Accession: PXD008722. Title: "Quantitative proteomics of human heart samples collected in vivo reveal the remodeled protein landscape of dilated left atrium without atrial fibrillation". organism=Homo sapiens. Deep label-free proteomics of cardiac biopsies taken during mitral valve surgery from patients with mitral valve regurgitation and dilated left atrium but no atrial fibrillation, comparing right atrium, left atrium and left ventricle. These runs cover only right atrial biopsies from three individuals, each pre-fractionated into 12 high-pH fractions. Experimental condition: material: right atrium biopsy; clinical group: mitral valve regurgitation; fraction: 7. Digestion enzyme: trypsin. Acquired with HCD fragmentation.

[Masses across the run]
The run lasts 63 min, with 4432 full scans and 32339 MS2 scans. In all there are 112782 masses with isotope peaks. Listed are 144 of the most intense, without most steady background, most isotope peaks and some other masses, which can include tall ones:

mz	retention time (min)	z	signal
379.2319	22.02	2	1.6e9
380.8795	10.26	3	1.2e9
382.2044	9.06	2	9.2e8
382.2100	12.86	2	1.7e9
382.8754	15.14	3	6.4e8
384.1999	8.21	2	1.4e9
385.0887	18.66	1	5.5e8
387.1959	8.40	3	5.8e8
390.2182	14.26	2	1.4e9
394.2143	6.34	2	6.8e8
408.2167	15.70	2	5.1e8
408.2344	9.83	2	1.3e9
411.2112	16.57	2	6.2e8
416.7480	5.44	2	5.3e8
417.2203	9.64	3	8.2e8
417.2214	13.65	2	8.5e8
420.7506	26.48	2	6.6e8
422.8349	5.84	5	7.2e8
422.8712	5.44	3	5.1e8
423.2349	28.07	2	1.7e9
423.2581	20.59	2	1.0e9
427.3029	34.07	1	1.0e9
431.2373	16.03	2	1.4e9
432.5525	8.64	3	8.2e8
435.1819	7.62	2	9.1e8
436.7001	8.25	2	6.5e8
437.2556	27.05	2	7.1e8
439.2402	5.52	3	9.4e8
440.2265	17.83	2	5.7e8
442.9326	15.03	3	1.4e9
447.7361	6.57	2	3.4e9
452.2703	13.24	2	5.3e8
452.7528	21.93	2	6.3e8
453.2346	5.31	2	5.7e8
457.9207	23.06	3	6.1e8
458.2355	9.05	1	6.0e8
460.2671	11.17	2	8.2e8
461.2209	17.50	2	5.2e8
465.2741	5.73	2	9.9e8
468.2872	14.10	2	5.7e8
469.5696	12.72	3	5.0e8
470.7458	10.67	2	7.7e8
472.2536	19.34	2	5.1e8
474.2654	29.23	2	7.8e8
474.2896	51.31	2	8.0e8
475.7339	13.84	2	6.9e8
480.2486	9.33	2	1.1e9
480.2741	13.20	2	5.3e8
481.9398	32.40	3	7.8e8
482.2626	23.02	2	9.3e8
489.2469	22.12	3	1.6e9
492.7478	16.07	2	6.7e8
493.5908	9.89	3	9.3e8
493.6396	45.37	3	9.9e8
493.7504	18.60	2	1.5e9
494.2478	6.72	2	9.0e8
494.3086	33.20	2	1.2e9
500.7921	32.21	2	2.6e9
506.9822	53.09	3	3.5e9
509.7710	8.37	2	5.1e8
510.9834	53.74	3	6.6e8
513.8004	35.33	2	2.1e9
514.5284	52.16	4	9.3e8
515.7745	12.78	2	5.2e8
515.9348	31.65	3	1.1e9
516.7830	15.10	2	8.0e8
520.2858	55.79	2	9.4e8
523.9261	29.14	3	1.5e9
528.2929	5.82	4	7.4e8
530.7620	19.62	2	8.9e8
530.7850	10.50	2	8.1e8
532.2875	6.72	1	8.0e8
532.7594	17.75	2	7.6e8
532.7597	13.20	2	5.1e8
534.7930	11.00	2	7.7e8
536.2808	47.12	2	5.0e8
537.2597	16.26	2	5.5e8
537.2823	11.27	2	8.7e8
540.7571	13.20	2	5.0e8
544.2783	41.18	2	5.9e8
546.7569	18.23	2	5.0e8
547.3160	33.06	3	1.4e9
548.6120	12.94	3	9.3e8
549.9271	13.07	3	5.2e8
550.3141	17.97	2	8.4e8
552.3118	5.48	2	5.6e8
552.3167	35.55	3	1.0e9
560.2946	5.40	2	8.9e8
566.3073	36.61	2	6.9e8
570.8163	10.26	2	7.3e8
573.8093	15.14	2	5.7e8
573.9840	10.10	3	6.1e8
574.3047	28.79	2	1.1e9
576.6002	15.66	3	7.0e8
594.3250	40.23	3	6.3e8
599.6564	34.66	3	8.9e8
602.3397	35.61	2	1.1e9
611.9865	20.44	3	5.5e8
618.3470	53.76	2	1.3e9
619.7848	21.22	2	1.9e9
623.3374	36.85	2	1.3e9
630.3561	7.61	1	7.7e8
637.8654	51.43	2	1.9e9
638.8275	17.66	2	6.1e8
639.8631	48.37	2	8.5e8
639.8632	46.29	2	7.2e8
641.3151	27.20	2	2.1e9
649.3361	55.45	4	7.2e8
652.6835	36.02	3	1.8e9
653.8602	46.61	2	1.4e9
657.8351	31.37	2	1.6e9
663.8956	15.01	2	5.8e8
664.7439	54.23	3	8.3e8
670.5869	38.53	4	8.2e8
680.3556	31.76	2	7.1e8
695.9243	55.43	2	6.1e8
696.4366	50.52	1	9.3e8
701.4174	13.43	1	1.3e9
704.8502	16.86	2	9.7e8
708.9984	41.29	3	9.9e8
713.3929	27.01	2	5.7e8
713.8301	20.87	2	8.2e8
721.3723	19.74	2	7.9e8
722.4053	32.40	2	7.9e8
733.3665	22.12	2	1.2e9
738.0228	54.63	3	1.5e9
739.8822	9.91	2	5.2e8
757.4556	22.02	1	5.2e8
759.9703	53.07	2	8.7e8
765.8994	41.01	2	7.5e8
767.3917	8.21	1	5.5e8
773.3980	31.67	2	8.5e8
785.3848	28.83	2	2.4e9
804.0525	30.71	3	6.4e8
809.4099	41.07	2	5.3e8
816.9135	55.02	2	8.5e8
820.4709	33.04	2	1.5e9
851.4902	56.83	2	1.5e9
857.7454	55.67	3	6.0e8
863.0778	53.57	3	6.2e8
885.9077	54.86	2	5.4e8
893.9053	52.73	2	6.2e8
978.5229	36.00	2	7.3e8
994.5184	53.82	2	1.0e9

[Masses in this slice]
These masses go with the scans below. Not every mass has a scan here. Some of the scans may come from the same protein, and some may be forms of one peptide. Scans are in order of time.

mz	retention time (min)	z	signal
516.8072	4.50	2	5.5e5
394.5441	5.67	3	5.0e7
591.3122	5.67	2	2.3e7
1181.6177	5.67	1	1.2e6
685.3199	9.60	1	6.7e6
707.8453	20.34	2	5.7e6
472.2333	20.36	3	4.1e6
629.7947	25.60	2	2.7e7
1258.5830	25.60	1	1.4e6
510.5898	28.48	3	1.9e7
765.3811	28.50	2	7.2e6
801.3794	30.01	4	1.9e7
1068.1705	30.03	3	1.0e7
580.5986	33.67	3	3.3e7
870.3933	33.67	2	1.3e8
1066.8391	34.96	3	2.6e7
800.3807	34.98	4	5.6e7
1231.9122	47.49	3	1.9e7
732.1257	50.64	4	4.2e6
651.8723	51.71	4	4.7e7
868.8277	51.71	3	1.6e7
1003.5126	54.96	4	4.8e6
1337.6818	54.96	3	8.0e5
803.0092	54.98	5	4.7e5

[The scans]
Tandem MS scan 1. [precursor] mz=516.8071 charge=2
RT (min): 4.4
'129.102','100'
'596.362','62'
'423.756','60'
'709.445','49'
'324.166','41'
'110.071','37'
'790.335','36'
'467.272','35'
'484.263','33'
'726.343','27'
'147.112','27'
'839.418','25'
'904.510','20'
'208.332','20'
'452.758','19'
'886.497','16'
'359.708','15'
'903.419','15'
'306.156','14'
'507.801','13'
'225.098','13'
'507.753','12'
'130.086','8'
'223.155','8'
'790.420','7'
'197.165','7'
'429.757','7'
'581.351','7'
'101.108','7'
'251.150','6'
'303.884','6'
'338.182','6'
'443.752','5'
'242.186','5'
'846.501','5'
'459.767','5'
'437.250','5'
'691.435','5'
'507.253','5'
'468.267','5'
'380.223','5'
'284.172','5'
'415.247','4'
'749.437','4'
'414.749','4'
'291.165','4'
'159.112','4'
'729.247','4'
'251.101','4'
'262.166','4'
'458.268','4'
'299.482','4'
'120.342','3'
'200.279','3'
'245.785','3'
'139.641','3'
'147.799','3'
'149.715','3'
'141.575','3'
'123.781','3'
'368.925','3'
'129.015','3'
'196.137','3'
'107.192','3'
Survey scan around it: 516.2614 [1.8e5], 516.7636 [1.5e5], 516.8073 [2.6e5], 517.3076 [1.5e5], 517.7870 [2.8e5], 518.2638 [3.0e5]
Peak labels: {"101.108": "imm. K", "110.071": "imm. H", "129.102": "y1-H2O", "130.086": "y1-NH3", "147.112": "y1", "159.112": "a2", "223.155": "int. HI-CO", "225.098": "int. SH", "251.150": "int. HI", "284.172": "y2", "306.156": "b3-H2O", "324.166": "b3", "338.182": "int. SHI", "423.756": "y7^2", "437.250": "b4", "443.752": "b8^2", "458.268": "y8-H2O^2", "467.272": "y8^2", "507.801": "prec-H2O^2", "596.362": "y5", "709.445": "y6", "749.437": "b7", "846.501": "y7", "886.497": "b8"}
Peptide: VSHIGRVHK (high)
From: Myosin-binding protein C, cardiac-type (MYBPC3, Q14896)

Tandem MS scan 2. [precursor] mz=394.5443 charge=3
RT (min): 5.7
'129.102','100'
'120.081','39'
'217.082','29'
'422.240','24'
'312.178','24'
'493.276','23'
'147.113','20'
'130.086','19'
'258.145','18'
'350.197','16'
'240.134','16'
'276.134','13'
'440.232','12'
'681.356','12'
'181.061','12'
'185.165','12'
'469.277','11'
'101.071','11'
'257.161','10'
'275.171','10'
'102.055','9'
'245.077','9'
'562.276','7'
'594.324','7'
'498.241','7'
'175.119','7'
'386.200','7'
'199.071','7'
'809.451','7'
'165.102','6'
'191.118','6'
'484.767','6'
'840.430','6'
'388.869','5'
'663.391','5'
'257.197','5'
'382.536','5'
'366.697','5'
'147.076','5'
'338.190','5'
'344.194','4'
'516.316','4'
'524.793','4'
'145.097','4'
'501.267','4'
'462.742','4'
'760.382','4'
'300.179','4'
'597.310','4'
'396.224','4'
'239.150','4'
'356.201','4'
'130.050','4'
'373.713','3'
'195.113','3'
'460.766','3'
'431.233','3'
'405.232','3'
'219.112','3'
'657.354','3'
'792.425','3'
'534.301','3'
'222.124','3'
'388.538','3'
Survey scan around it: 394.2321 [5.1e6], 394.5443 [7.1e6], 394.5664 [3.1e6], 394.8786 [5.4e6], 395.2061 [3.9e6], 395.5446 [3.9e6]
Peak labels: {"101.071": "imm. Q", "102.055": "imm. E", "120.081": "imm. F", "129.102": "y1-H2O", "130.086": "y1-NH3", "147.113": "y1", "191.118": "int. AF-CO", "217.082": "a2", "219.112": "int. AF", "245.077": "b2", "257.161": "y2-H2O", "257.197": "int. KK", "258.145": "y2-NH3", "275.171": "y2", "276.134": "int. FQ", "356.201": "y9^3", "388.538": "prec-H2O^3", "388.869": "prec-NH3^3", "396.224": "y7-H2O^2", "405.232": "y7^2", "422.240": "y3", "460.766": "y8-NH3^2", "469.277": "y8^2", "493.276": "y4", "501.267": "b4", "524.793": "y9-H2O^2", "594.324": "y5", "681.356": "y6", "760.382": "b7", "792.425": "y7-NH3", "809.451": "y7"}
Peptide: DEKKSTAFQK (high)
From: Myosin-binding protein C, cardiac-type (MYBPC3, Q14896)

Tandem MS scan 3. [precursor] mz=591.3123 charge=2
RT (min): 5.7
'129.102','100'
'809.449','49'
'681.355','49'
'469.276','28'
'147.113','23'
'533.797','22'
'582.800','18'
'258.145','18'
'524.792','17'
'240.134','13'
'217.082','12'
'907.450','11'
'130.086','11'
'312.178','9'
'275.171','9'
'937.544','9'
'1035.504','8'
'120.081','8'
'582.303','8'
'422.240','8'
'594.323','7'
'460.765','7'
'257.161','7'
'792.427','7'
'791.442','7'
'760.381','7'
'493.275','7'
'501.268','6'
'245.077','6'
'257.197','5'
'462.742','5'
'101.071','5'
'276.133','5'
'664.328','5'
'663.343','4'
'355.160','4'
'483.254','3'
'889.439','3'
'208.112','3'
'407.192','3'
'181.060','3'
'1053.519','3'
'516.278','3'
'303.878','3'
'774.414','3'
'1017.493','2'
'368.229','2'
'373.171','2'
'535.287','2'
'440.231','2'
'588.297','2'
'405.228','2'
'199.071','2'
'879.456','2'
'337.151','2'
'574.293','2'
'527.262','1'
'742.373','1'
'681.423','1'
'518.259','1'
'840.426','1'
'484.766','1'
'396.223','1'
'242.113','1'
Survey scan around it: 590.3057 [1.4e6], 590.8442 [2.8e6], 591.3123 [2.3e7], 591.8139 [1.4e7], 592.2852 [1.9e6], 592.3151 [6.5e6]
The same neutral mass as scan 2, at another charge and at about the same time. The peaks in common include that scan's y2, y3, y4, y5, y6, y7, y7^2 and y8^2.
Peak labels: {"101.071": "imm. Q", "120.081": "imm. F", "129.102": "y1-H2O", "130.086": "y1-NH3", "147.113": "y1", "217.082": "a2", "245.077": "b2", "257.161": "y2-H2O", "257.197": "int. KK", "258.145": "y2-NH3", "275.171": "y2", "276.133": "int. FQ", "355.160": "b3-H2O", "373.171": "b3", "396.223": "y7-H2O^2", "405.228": "y7^2", "407.192": "int. STAF", "422.240": "y3", "460.765": "y8-NH3^2", "469.276": "y8^2", "483.254": "b4-H2O", "493.275": "y4", "501.268": "b4", "518.259": "b9^2", "524.792": "y9-H2O^2", "533.797": "y9^2", "582.303": "prec-H2O^2", "582.800": "prec-NH3^2", "588.297": "b5", "594.323": "y5", "663.343": "y6-H2O", "664.328": "y6-NH3", "681.355": "y6", "742.373": "b7-H2O", "760.381": "b7", "791.442": "y7-H2O", "792.427": "y7-NH3", "809.449": "y7", "879.456": "a8", "889.439": "b8-H2O", "907.450": "b8", "937.544": "y8", "1017.493": "b9-H2O", "1035.504": "b9"}
Peptide: DEKKSTAFQK (high)
From: Myosin-binding protein C, cardiac-type (MYBPC3, Q14896)

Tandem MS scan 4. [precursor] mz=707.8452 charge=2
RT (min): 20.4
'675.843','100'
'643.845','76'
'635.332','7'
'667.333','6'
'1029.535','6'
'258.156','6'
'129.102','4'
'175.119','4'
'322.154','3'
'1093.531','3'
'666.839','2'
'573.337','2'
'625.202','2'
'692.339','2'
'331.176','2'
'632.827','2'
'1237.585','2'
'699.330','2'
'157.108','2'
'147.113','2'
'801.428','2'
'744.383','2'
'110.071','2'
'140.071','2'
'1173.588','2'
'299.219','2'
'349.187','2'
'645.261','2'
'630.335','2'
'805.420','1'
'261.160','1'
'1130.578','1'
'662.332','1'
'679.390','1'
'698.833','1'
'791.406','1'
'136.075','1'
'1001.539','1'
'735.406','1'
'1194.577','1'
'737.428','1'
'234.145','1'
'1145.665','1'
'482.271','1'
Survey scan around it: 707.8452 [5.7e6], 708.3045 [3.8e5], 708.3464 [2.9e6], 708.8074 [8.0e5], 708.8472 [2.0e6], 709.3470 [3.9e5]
Peak labels: {"136.075": "imm. Y", "157.108": "y1-H2O", "175.119": "y1", "258.156": "y2-CH4SO", "322.154": "y2", "482.271": "b4-CH4SO", "675.843": "prec-CH4SO^2", "698.833": "prec-H2O^2", "699.330": "prec-NH3^2", "737.428": "b7-CH4SO", "801.428": "b7", "805.420": "y7-CH4SO", "1029.535": "b9-CH4SO", "1093.531": "b9", "1194.577": "y10-CH4SO"}
Peptide: RM[Oxidation]IEGVVYEM[Oxidation]R (fairly high)
From: Myosin-binding protein C, cardiac-type (MYBPC3, Q14896)

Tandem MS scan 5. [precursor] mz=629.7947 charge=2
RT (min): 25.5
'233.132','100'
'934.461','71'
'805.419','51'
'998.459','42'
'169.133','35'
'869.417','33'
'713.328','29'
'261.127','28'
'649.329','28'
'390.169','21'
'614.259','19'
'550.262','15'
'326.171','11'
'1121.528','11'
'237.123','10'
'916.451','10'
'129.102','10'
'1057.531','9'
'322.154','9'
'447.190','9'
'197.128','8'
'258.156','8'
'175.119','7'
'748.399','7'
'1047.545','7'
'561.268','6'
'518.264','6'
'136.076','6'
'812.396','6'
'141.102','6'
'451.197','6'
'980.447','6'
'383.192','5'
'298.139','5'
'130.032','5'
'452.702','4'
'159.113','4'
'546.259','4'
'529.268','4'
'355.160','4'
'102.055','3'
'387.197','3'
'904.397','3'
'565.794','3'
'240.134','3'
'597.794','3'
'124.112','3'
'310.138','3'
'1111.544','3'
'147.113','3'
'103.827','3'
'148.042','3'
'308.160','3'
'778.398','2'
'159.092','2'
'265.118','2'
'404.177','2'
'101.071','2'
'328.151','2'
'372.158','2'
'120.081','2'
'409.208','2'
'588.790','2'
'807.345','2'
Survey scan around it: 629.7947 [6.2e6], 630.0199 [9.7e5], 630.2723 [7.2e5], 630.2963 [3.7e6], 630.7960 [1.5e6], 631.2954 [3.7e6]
Peak labels: {"102.055": "imm. E", "136.076": "imm. Y", "175.119": "y1", "197.128": "b2-CH4SO", "233.132": "a2", "258.156": "y2-CH4SO", "261.127": "b2", "322.154": "y2", "326.171": "b3-CH4SO", "372.158": "b3-H2O", "383.192": "b4-CH4SO", "387.197": "y3-CH4SO", "390.169": "b3", "447.190": "b4", "451.197": "y3", "518.264": "a5", "546.259": "b5", "550.262": "y4-CH4SO", "597.794": "prec-CH4SO^2", "614.259": "y4", "649.329": "y5-CH4SO", "713.328": "y5", "748.399": "y6-CH4SO", "805.419": "y7-CH4SO", "812.396": "y6", "869.417": "y7", "934.461": "y8-CH4SO", "980.447": "y8-H2O", "998.459": "y8", "1047.545": "y9-CH4SO", "1111.544": "y9"}
Peptide: M[Oxidation]IEGVVYEM[Oxidation]R (high)
From: Myosin-binding protein C, cardiac-type (MYBPC3, Q14896)

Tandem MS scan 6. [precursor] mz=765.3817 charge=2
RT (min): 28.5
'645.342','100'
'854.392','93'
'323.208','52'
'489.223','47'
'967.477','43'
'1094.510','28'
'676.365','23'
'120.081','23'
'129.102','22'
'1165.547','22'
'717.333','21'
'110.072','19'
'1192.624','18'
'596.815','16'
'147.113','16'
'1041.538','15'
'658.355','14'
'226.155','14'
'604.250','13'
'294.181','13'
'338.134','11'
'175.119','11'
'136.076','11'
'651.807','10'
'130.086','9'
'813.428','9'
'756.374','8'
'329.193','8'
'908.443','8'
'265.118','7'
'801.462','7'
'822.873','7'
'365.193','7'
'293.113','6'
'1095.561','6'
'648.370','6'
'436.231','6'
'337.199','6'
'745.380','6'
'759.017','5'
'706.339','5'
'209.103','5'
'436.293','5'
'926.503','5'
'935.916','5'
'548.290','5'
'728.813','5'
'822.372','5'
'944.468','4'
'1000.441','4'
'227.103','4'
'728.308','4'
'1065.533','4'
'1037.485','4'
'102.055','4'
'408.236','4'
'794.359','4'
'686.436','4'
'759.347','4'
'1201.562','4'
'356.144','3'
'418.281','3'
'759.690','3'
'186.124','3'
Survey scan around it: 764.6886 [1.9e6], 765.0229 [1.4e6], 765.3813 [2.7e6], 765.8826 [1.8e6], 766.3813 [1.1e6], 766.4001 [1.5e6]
Peak labels: {"102.055": "imm. E", "110.072": "imm. H", "175.119": "y1", "226.155": "int. PK", "227.103": "int. EP", "323.208": "int. PPK", "329.193": "y3", "338.134": "b3", "436.293": "int. PPKI", "489.223": "y4", "548.290": "y9^2", "596.815": "y10^2", "604.250": "y5", "645.342": "y11^2", "648.370": "a6", "658.355": "b6-H2O", "676.365": "b6", "686.436": "int. PPKIHL", "717.333": "y6", "756.374": "prec-H2O^2", "813.428": "b7", "854.392": "y7", "926.503": "b8", "967.477": "y8", "1041.538": "b9", "1095.561": "y9", "1192.624": "y10", "1201.562": "b10"}
Peptide: [Gln->pyro-Glu]-QEPPKIHLDC[Carbamidomethyl]PGR (high)
From: Myosin-binding protein C, cardiac-type (MYBPC3, Q14896)

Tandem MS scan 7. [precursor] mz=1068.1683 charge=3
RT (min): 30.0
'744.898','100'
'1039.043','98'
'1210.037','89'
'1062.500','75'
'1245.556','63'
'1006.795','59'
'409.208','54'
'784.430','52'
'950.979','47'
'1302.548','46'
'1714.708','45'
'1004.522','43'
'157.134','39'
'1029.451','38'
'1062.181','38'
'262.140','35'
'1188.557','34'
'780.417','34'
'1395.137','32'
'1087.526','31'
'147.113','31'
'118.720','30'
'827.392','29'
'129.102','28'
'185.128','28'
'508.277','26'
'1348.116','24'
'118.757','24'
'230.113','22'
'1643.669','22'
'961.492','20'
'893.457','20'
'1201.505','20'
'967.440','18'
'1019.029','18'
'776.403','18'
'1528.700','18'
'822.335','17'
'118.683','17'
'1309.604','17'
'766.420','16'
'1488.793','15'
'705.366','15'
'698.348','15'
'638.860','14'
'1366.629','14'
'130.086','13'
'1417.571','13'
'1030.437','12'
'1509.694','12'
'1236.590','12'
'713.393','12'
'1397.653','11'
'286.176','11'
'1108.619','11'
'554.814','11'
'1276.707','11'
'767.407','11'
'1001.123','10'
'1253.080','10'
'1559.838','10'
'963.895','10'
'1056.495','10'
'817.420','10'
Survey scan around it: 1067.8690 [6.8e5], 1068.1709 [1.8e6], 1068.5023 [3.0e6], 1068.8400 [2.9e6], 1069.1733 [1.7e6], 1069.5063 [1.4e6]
Peak labels: {"129.102": "y1-H2O", "130.086": "y1-NH3", "147.113": "y1", "157.134": "a2", "185.128": "b2", "230.113": "int. TQ", "262.140": "y2", "286.176": "b3", "409.208": "y3", "508.277": "y4", "554.814": "b11^2", "638.860": "b13^2", "698.348": "y5", "713.393": "b7", "744.898": "b15^2", "766.420": "b8-H2O", "767.407": "b8-NH3", "780.417": "b16^2", "784.430": "b8", "822.335": "y14^2", "827.392": "y6", "893.457": "b18^2", "950.979": "b19^2", "963.895": "y17^2", "1006.795": "y28^3", "1029.451": "y8", "1062.500": "prec-NH3^3", "1087.526": "b22^2", "1108.619": "b11", "1188.557": "b24^2", "1201.505": "y10", "1210.037": "y22^2", "1245.556": "y23^2", "1253.080": "b25^2", "1276.707": "b13", "1302.548": "y11", "1309.604": "y24^2", "1348.116": "b26^2", "1366.629": "y25^2", "1395.137": "y26^2", "1397.653": "b27^2", "1417.571": "y12", "1488.793": "b15", "1509.694": "y28^2", "1528.700": "b29^2", "1559.838": "b16", "1643.669": "y14", "1714.708": "y15"}
Peptide: AITQGNKAPARPAPDAPEDTGDSDEW[Trp->Kynurenin]VFDK (fairly high)
From: Myosin-binding protein C, cardiac-type (MYBPC3, Q14896)

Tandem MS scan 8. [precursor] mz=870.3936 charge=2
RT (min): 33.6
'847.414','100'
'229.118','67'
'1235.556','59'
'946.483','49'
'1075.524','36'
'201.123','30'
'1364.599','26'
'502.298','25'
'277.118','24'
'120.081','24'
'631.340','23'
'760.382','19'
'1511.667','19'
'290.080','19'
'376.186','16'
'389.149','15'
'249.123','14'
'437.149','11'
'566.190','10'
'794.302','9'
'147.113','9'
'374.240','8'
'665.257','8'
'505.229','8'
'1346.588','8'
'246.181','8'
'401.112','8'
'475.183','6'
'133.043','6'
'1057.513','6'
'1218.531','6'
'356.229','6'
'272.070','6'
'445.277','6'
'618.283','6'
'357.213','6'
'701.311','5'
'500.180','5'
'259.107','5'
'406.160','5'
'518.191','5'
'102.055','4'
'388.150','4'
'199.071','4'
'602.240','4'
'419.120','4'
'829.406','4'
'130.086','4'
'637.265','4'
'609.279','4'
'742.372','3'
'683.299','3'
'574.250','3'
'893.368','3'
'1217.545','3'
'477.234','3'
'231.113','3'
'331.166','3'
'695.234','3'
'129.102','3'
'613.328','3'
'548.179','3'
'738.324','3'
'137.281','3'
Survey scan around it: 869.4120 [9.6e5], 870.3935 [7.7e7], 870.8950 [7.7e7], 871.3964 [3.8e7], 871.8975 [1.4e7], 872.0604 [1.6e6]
Peak labels: {"102.055": "imm. E", "120.081": "imm. F", "129.102": "y1-H2O", "130.086": "y1-NH3", "133.043": "imm. C(cam)", "147.113": "y1", "201.123": "a2", "229.118": "b2", "246.181": "y2", "249.123": "int. EF-CO", "259.107": "int. EF-H2O", "272.070": "int. EC[Carbamidomethyl]-H2O", "277.118": "int. EF", "290.080": "int. EC[Carbamidomethyl]", "356.229": "y3-H2O", "357.213": "y3-NH3", "374.240": "y3", "376.186": "b3", "388.150": "int. EFE-H2O", "389.149": "int. C[Carbamidomethyl]EV", "401.112": "int. EC[Carbamidomethyl]E-H2O", "406.160": "int. EFE", "419.120": "int. EC[Carbamidomethyl]E", "437.149": "int. FEC[Carbamidomethyl]", "445.277": "y4", "477.234": "a4", "502.298": "y5", "505.229": "b4", "518.191": "int. EC[Carbamidomethyl]EV", "566.190": "int. EFEC[Carbamidomethyl]", "609.279": "y11-H2O^2", "613.328": "y6-H2O", "618.283": "y11^2", "631.340": "y6", "637.265": "a5", "665.257": "b5", "742.372": "y7-H2O", "760.382": "y7", "794.302": "b6", "829.406": "y8-H2O", "847.414": "y8", "893.368": "b7", "946.483": "y9", "1057.513": "y10-H2O", "1075.524": "y10", "1217.545": "y11-H2O", "1218.531": "y11-NH3", "1235.556": "y11", "1346.588": "y12-H2O", "1364.599": "y12", "1511.667": "y13"}
Peptide: VEFEC[Carbamidomethyl]EVSEEGAQVK (high)
From: Myosin-binding protein C, cardiac-type (MYBPC3, Q14896)

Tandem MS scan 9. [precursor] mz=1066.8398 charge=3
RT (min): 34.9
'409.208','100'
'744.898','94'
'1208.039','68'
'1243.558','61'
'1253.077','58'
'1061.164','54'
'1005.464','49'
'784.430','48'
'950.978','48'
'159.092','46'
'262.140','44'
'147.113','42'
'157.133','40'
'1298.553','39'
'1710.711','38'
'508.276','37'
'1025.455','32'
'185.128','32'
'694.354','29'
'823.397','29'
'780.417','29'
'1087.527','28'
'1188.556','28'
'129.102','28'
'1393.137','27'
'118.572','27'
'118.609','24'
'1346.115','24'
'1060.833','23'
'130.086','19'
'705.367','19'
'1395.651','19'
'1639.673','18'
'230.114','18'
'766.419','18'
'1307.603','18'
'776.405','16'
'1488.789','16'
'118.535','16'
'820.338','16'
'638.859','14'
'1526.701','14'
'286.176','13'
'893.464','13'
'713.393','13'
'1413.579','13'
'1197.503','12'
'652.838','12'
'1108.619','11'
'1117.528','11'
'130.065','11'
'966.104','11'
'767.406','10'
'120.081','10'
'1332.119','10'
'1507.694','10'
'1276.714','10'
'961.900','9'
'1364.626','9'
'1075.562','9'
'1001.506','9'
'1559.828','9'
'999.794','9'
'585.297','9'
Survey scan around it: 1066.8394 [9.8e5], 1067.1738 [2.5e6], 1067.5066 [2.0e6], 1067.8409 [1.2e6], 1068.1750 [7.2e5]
Compared with scan 7, the neutral mass is about 3.99 Da lighter. Shared peaks include that scan's b19^2, b22^2, b24^2, b25^2, y1, y2, y3 and y4. Moved by the same mass, divided by the ion's charge: scan 7's b26^2 to 1346.115, b27^2 to 1395.651, b29^2 to 1526.701, y5 to 694.354, y6 to 823.397.
Peak labels: {"120.081": "imm. F", "129.102": "y1-H2O", "130.086": "y1-NH3", "147.113": "y1", "157.133": "a2", "159.092": "imm. W", "185.128": "b2", "230.114": "int. TQ", "262.140": "y2", "286.176": "b3", "409.208": "y3", "508.276": "y4", "585.297": "b6", "638.859": "b13^2", "694.354": "y5", "713.393": "b7", "744.898": "b15^2", "766.419": "b8-H2O", "767.406": "b8-NH3", "780.417": "b16^2", "784.430": "b8", "820.338": "y14^2", "823.397": "y6", "893.464": "b18^2", "950.978": "b19^2", "961.900": "y17^2", "1001.506": "b20^2", "1005.464": "y28^3", "1025.455": "y8", "1060.833": "prec-H2O^3", "1061.164": "prec-NH3^3", "1087.527": "b22^2", "1108.619": "b11", "1188.556": "b24^2", "1197.503": "y10", "1208.039": "y22^2", "1243.558": "y23^2", "1253.077": "b25^2", "1276.714": "b13", "1298.553": "y11", "1307.603": "y24^2", "1346.115": "b26^2", "1364.626": "y25^2", "1393.137": "y26^2", "1395.651": "b27^2", "1413.579": "y12", "1488.789": "b15", "1507.694": "y28^2", "1526.701": "b29^2", "1559.828": "b16", "1639.673": "y14", "1710.711": "y15"}
Peptide: AITQGNKAPARPAPDAPEDTGDSDEWVFDK (high)
From: Myosin-binding protein C, cardiac-type (MYBPC3, Q14896)

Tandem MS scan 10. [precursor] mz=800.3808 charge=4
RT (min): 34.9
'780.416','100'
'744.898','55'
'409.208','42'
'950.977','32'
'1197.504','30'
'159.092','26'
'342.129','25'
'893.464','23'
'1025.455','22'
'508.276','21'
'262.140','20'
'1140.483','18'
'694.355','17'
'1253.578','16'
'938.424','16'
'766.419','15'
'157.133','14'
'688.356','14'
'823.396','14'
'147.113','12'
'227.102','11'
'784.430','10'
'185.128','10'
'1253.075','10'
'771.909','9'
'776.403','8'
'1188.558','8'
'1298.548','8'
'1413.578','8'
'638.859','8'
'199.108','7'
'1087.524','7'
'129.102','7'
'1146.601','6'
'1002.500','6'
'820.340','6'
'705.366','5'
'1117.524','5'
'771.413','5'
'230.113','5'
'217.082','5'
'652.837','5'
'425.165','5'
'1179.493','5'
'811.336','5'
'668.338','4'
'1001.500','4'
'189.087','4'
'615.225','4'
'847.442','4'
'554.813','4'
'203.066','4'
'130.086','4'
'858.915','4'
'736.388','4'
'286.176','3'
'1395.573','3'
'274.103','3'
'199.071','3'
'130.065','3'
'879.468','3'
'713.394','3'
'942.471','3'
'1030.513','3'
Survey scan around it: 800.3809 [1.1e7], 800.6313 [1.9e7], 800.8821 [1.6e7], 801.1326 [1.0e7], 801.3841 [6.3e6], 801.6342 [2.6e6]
Same neutral mass as scan 9, at another charge and at about the same time. Shared peaks include that scan's y4, y5, y6, y8, y10, y11, y12 and y14^2.
Peak labels: {"129.102": "y1-H2O", "130.086": "y1-NH3", "147.113": "y1", "157.133": "a2", "159.092": "imm. W", "185.128": "b2", "189.087": "int. DT-CO", "199.071": "int. DT-H2O", "199.108": "int. PE-CO", "203.066": "int. DS", "217.082": "int. DT", "227.102": "int. PE", "230.113": "int. TQ", "262.140": "y2", "274.103": "int. DTG", "286.176": "b3", "342.129": "int. PED", "409.208": "y3", "508.276": "y4", "554.813": "b11^2", "615.225": "int. PEDTGD", "638.859": "b13^2", "694.355": "y5", "713.394": "b7", "736.388": "b15-NH3^2", "744.898": "b15^2", "766.419": "b8-H2O", "771.413": "b16-H2O^2", "771.909": "b16-NH3^2", "780.416": "b16^2", "784.430": "b8", "811.336": "y14-H2O^2", "820.340": "y14^2", "823.396": "y6", "893.464": "b18^2", "938.424": "y7", "942.471": "b19-NH3^2", "950.977": "b19^2", "1001.500": "b20^2", "1025.455": "y8", "1087.524": "b22^2", "1140.483": "y9", "1179.493": "y10-H2O", "1188.558": "b24^2", "1197.504": "y10", "1253.075": "b25^2", "1253.578": "b25^2 iso1", "1298.548": "y11", "1395.573": "y12-H2O", "1413.578": "y12"}
Peptide: AITQGNKAPARPAPDAPEDTGDSDEWVFDK (high)
From: Myosin-binding protein C, cardiac-type (MYBPC3, Q14896)

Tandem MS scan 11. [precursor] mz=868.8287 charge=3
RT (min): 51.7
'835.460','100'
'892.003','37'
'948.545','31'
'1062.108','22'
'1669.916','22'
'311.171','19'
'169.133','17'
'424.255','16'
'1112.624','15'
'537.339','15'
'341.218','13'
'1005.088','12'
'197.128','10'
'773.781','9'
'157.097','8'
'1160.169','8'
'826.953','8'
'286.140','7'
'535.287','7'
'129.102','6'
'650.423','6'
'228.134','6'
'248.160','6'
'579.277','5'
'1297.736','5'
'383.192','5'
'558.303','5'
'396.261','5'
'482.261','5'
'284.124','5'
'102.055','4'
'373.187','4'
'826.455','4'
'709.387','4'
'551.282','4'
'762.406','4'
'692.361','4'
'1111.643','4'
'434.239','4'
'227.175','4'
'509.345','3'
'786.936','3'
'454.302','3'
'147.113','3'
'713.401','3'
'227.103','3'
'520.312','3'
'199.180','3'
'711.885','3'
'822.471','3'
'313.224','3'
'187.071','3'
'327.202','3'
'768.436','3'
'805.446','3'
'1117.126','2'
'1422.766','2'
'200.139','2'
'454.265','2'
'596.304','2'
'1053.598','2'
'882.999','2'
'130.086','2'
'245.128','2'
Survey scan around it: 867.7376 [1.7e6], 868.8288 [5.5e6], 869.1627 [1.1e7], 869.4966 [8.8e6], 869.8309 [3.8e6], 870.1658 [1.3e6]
Peak labels: {"102.055": "imm. E", "129.102": "a2", "130.086": "y1-NH3", "147.113": "y1", "157.097": "b2", "169.133": "int. PV-CO", "187.071": "int. GE", "197.128": "int. PV", "199.180": "int. LL-CO", "200.139": "int. NL-CO", "227.103": "int. EP", "227.175": "int. LL", "228.134": "int. NL", "245.128": "int. PF", "248.160": "y2", "284.124": "int. GEP", "286.140": "b3", "311.171": "int. PVN", "327.202": "int. VNL", "341.218": "int. NLL", "373.187": "int. PFQ", "383.192": "b4", "424.255": "int. PVNL", "434.239": "y3", "454.265": "a5", "454.302": "int. NLLI", "482.261": "b5", "535.287": "y4", "537.339": "int. PVNLL", "558.303": "int. PFQGK", "579.277": "b6-NH3", "596.304": "b6", "650.423": "int. PVNLLI", "692.361": "b7-NH3", "709.387": "b7", "713.401": "y12^2", "762.406": "y6", "773.781": "y20^3", "786.936": "y13^2", "805.446": "b8-NH3", "822.471": "b8", "826.455": "y14-H2O^2", "826.953": "y14-NH3^2", "835.460": "y14^2", "882.999": "y15-H2O^2", "892.003": "y15^2", "948.545": "y16^2", "1005.088": "y17^2", "1053.598": "y18-NH3^2", "1062.108": "y18^2", "1111.643": "y19^2", "1112.624": "y9", "1160.169": "y20^2", "1297.736": "y11", "1669.916": "y14"}
Peptide: VGEPVNLLIPFQGKPRPQVTWTK (high)
From: Myosin-binding protein C, cardiac-type (MYBPC3, Q14896)

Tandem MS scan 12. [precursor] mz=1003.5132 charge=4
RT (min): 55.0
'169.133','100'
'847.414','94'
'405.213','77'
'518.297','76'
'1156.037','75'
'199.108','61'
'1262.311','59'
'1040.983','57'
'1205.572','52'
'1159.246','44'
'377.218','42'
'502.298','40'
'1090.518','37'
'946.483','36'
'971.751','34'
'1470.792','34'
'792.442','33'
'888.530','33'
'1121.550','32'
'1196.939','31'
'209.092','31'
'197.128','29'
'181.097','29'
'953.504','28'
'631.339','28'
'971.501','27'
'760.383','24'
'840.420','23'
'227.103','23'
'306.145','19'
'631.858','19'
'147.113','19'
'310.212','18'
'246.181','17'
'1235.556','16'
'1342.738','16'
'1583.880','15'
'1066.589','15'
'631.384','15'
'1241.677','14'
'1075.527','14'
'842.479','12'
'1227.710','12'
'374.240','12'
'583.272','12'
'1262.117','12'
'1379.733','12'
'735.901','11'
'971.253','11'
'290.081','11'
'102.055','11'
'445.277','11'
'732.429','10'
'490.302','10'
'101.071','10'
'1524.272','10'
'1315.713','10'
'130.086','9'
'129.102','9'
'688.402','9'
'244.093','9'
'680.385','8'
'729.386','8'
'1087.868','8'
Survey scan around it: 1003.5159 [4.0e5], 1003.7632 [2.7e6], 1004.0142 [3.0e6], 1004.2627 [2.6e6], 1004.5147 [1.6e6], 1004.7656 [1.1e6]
Against scan 8, this peptide measures about 2271.25 Da heavier. The peaks in common include that scan's y4, y5, y6, y7, y8, y9, y10 and y11.
Peak labels: {"101.071": "imm. Q", "102.055": "a1", "129.102": "y1-H2O", "130.086": "y1-NH3", "147.113": "y1", "169.133": "int. PV-CO", "197.128": "int. PV", "199.108": "a2", "209.092": "b2-H2O", "227.103": "b2", "244.093": "int. DQ", "246.181": "y2", "290.081": "int. EC[Carbamidomethyl]", "306.145": "b3-H2O", "310.212": "int. PVL", "374.240": "y3", "405.213": "b4-H2O", "445.277": "y4", "502.298": "y5", "518.297": "b5-H2O", "583.272": "int. PLEDQ", "631.339": "y6", "631.384": "b6-H2O", "732.429": "b7-H2O", "735.901": "b13-H2O^2", "760.383": "y7", "792.442": "b14-H2O^2", "847.414": "y8", "888.530": "b8-H2O", "946.483": "y9", "971.253": "y34^4", "971.501": "y34^4 iso1", "971.751": "y34^4 iso2", "1040.983": "y18^2", "1075.527": "y10", "1087.868": "y28^3", "1090.518": "y19^2", "1121.550": "y29^3", "1156.037": "y20^2", "1159.246": "y30^3", "1196.939": "y31^3", "1205.572": "y21^2", "1227.710": "b11-H2O", "1235.556": "y11", "1241.677": "b22-H2O^2", "1262.117": "y22^2", "1262.311": "y33^3", "1315.713": "b23-NH3^2", "1342.738": "b12-H2O", "1379.733": "b24-H2O^2", "1470.792": "b13-H2O", "1524.272": "b26-H2O^2", "1583.880": "b14-H2O"}
Peptide: EPPVLITRPLEDQLVMVGQRVEFEC[Carbamidomethyl]EVSEEGAQVK (high)
From: Myosin-binding protein C, cardiac-type (MYBPC3, Q14896)

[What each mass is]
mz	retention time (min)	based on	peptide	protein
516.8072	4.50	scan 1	VSHIGRVHK	MYBPC3
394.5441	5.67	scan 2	DEKKSTAFQK	MYBPC3
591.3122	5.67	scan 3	DEKKSTAFQK	MYBPC3
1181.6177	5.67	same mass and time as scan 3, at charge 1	DEKKSTAFQK	MYBPC3
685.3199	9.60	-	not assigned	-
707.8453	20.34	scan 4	RM[Oxidation]IEGVVYEM[Oxidation]R	MYBPC3
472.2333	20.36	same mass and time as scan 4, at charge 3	RM[Oxidation]IEGVVYEM[Oxidation]R	MYBPC3
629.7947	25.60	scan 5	M[Oxidation]IEGVVYEM[Oxidation]R	MYBPC3
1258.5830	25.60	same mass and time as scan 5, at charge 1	M[Oxidation]IEGVVYEM[Oxidation]R	MYBPC3
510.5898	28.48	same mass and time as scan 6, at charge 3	[Gln->pyro-Glu]-QEPPKIHLDC[Carbamidomethyl]PGR	MYBPC3
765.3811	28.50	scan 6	[Gln->pyro-Glu]-QEPPKIHLDC[Carbamidomethyl]PGR	MYBPC3
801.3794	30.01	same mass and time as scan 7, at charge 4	AITQGNKAPARPAPDAPEDTGDSDEW[Trp->Kynurenin]VFDK	MYBPC3
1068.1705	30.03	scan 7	AITQGNKAPARPAPDAPEDTGDSDEW[Trp->Kynurenin]VFDK	MYBPC3
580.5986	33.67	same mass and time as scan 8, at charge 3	VEFEC[Carbamidomethyl]EVSEEGAQVK	MYBPC3
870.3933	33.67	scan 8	VEFEC[Carbamidomethyl]EVSEEGAQVK	MYBPC3
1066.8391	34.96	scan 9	AITQGNKAPARPAPDAPEDTGDSDEWVFDK	MYBPC3
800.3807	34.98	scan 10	AITQGNKAPARPAPDAPEDTGDSDEWVFDK	MYBPC3
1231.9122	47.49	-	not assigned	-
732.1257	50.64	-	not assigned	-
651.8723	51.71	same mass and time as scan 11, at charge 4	VGEPVNLLIPFQGKPRPQVTWTK	MYBPC3
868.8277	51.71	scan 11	VGEPVNLLIPFQGKPRPQVTWTK	MYBPC3
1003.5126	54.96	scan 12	EPPVLITRPLEDQLVMVGQRVEFEC[Carbamidomethyl]EVSEEGAQVK	MYBPC3
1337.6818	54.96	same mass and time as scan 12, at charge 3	EPPVLITRPLEDQLVMVGQRVEFEC[Carbamidomethyl]EVSEEGAQVK	MYBPC3
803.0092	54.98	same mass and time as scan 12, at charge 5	EPPVLITRPLEDQLVMVGQRVEFEC[Carbamidomethyl]EVSEEGAQVK	MYBPC3

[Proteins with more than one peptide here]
- Scans 1, 2, 3, 4, 5, 6, 7, 8, 9, 10, 11 and 12: 9 peptides of Myosin-binding protein C, cardiac-type (MYBPC3, Q14896). These scans cover residues 358-367, 451-485, 592-600, 642-654, 686-715, 835-845 and 987-1009 of its 1274 residues.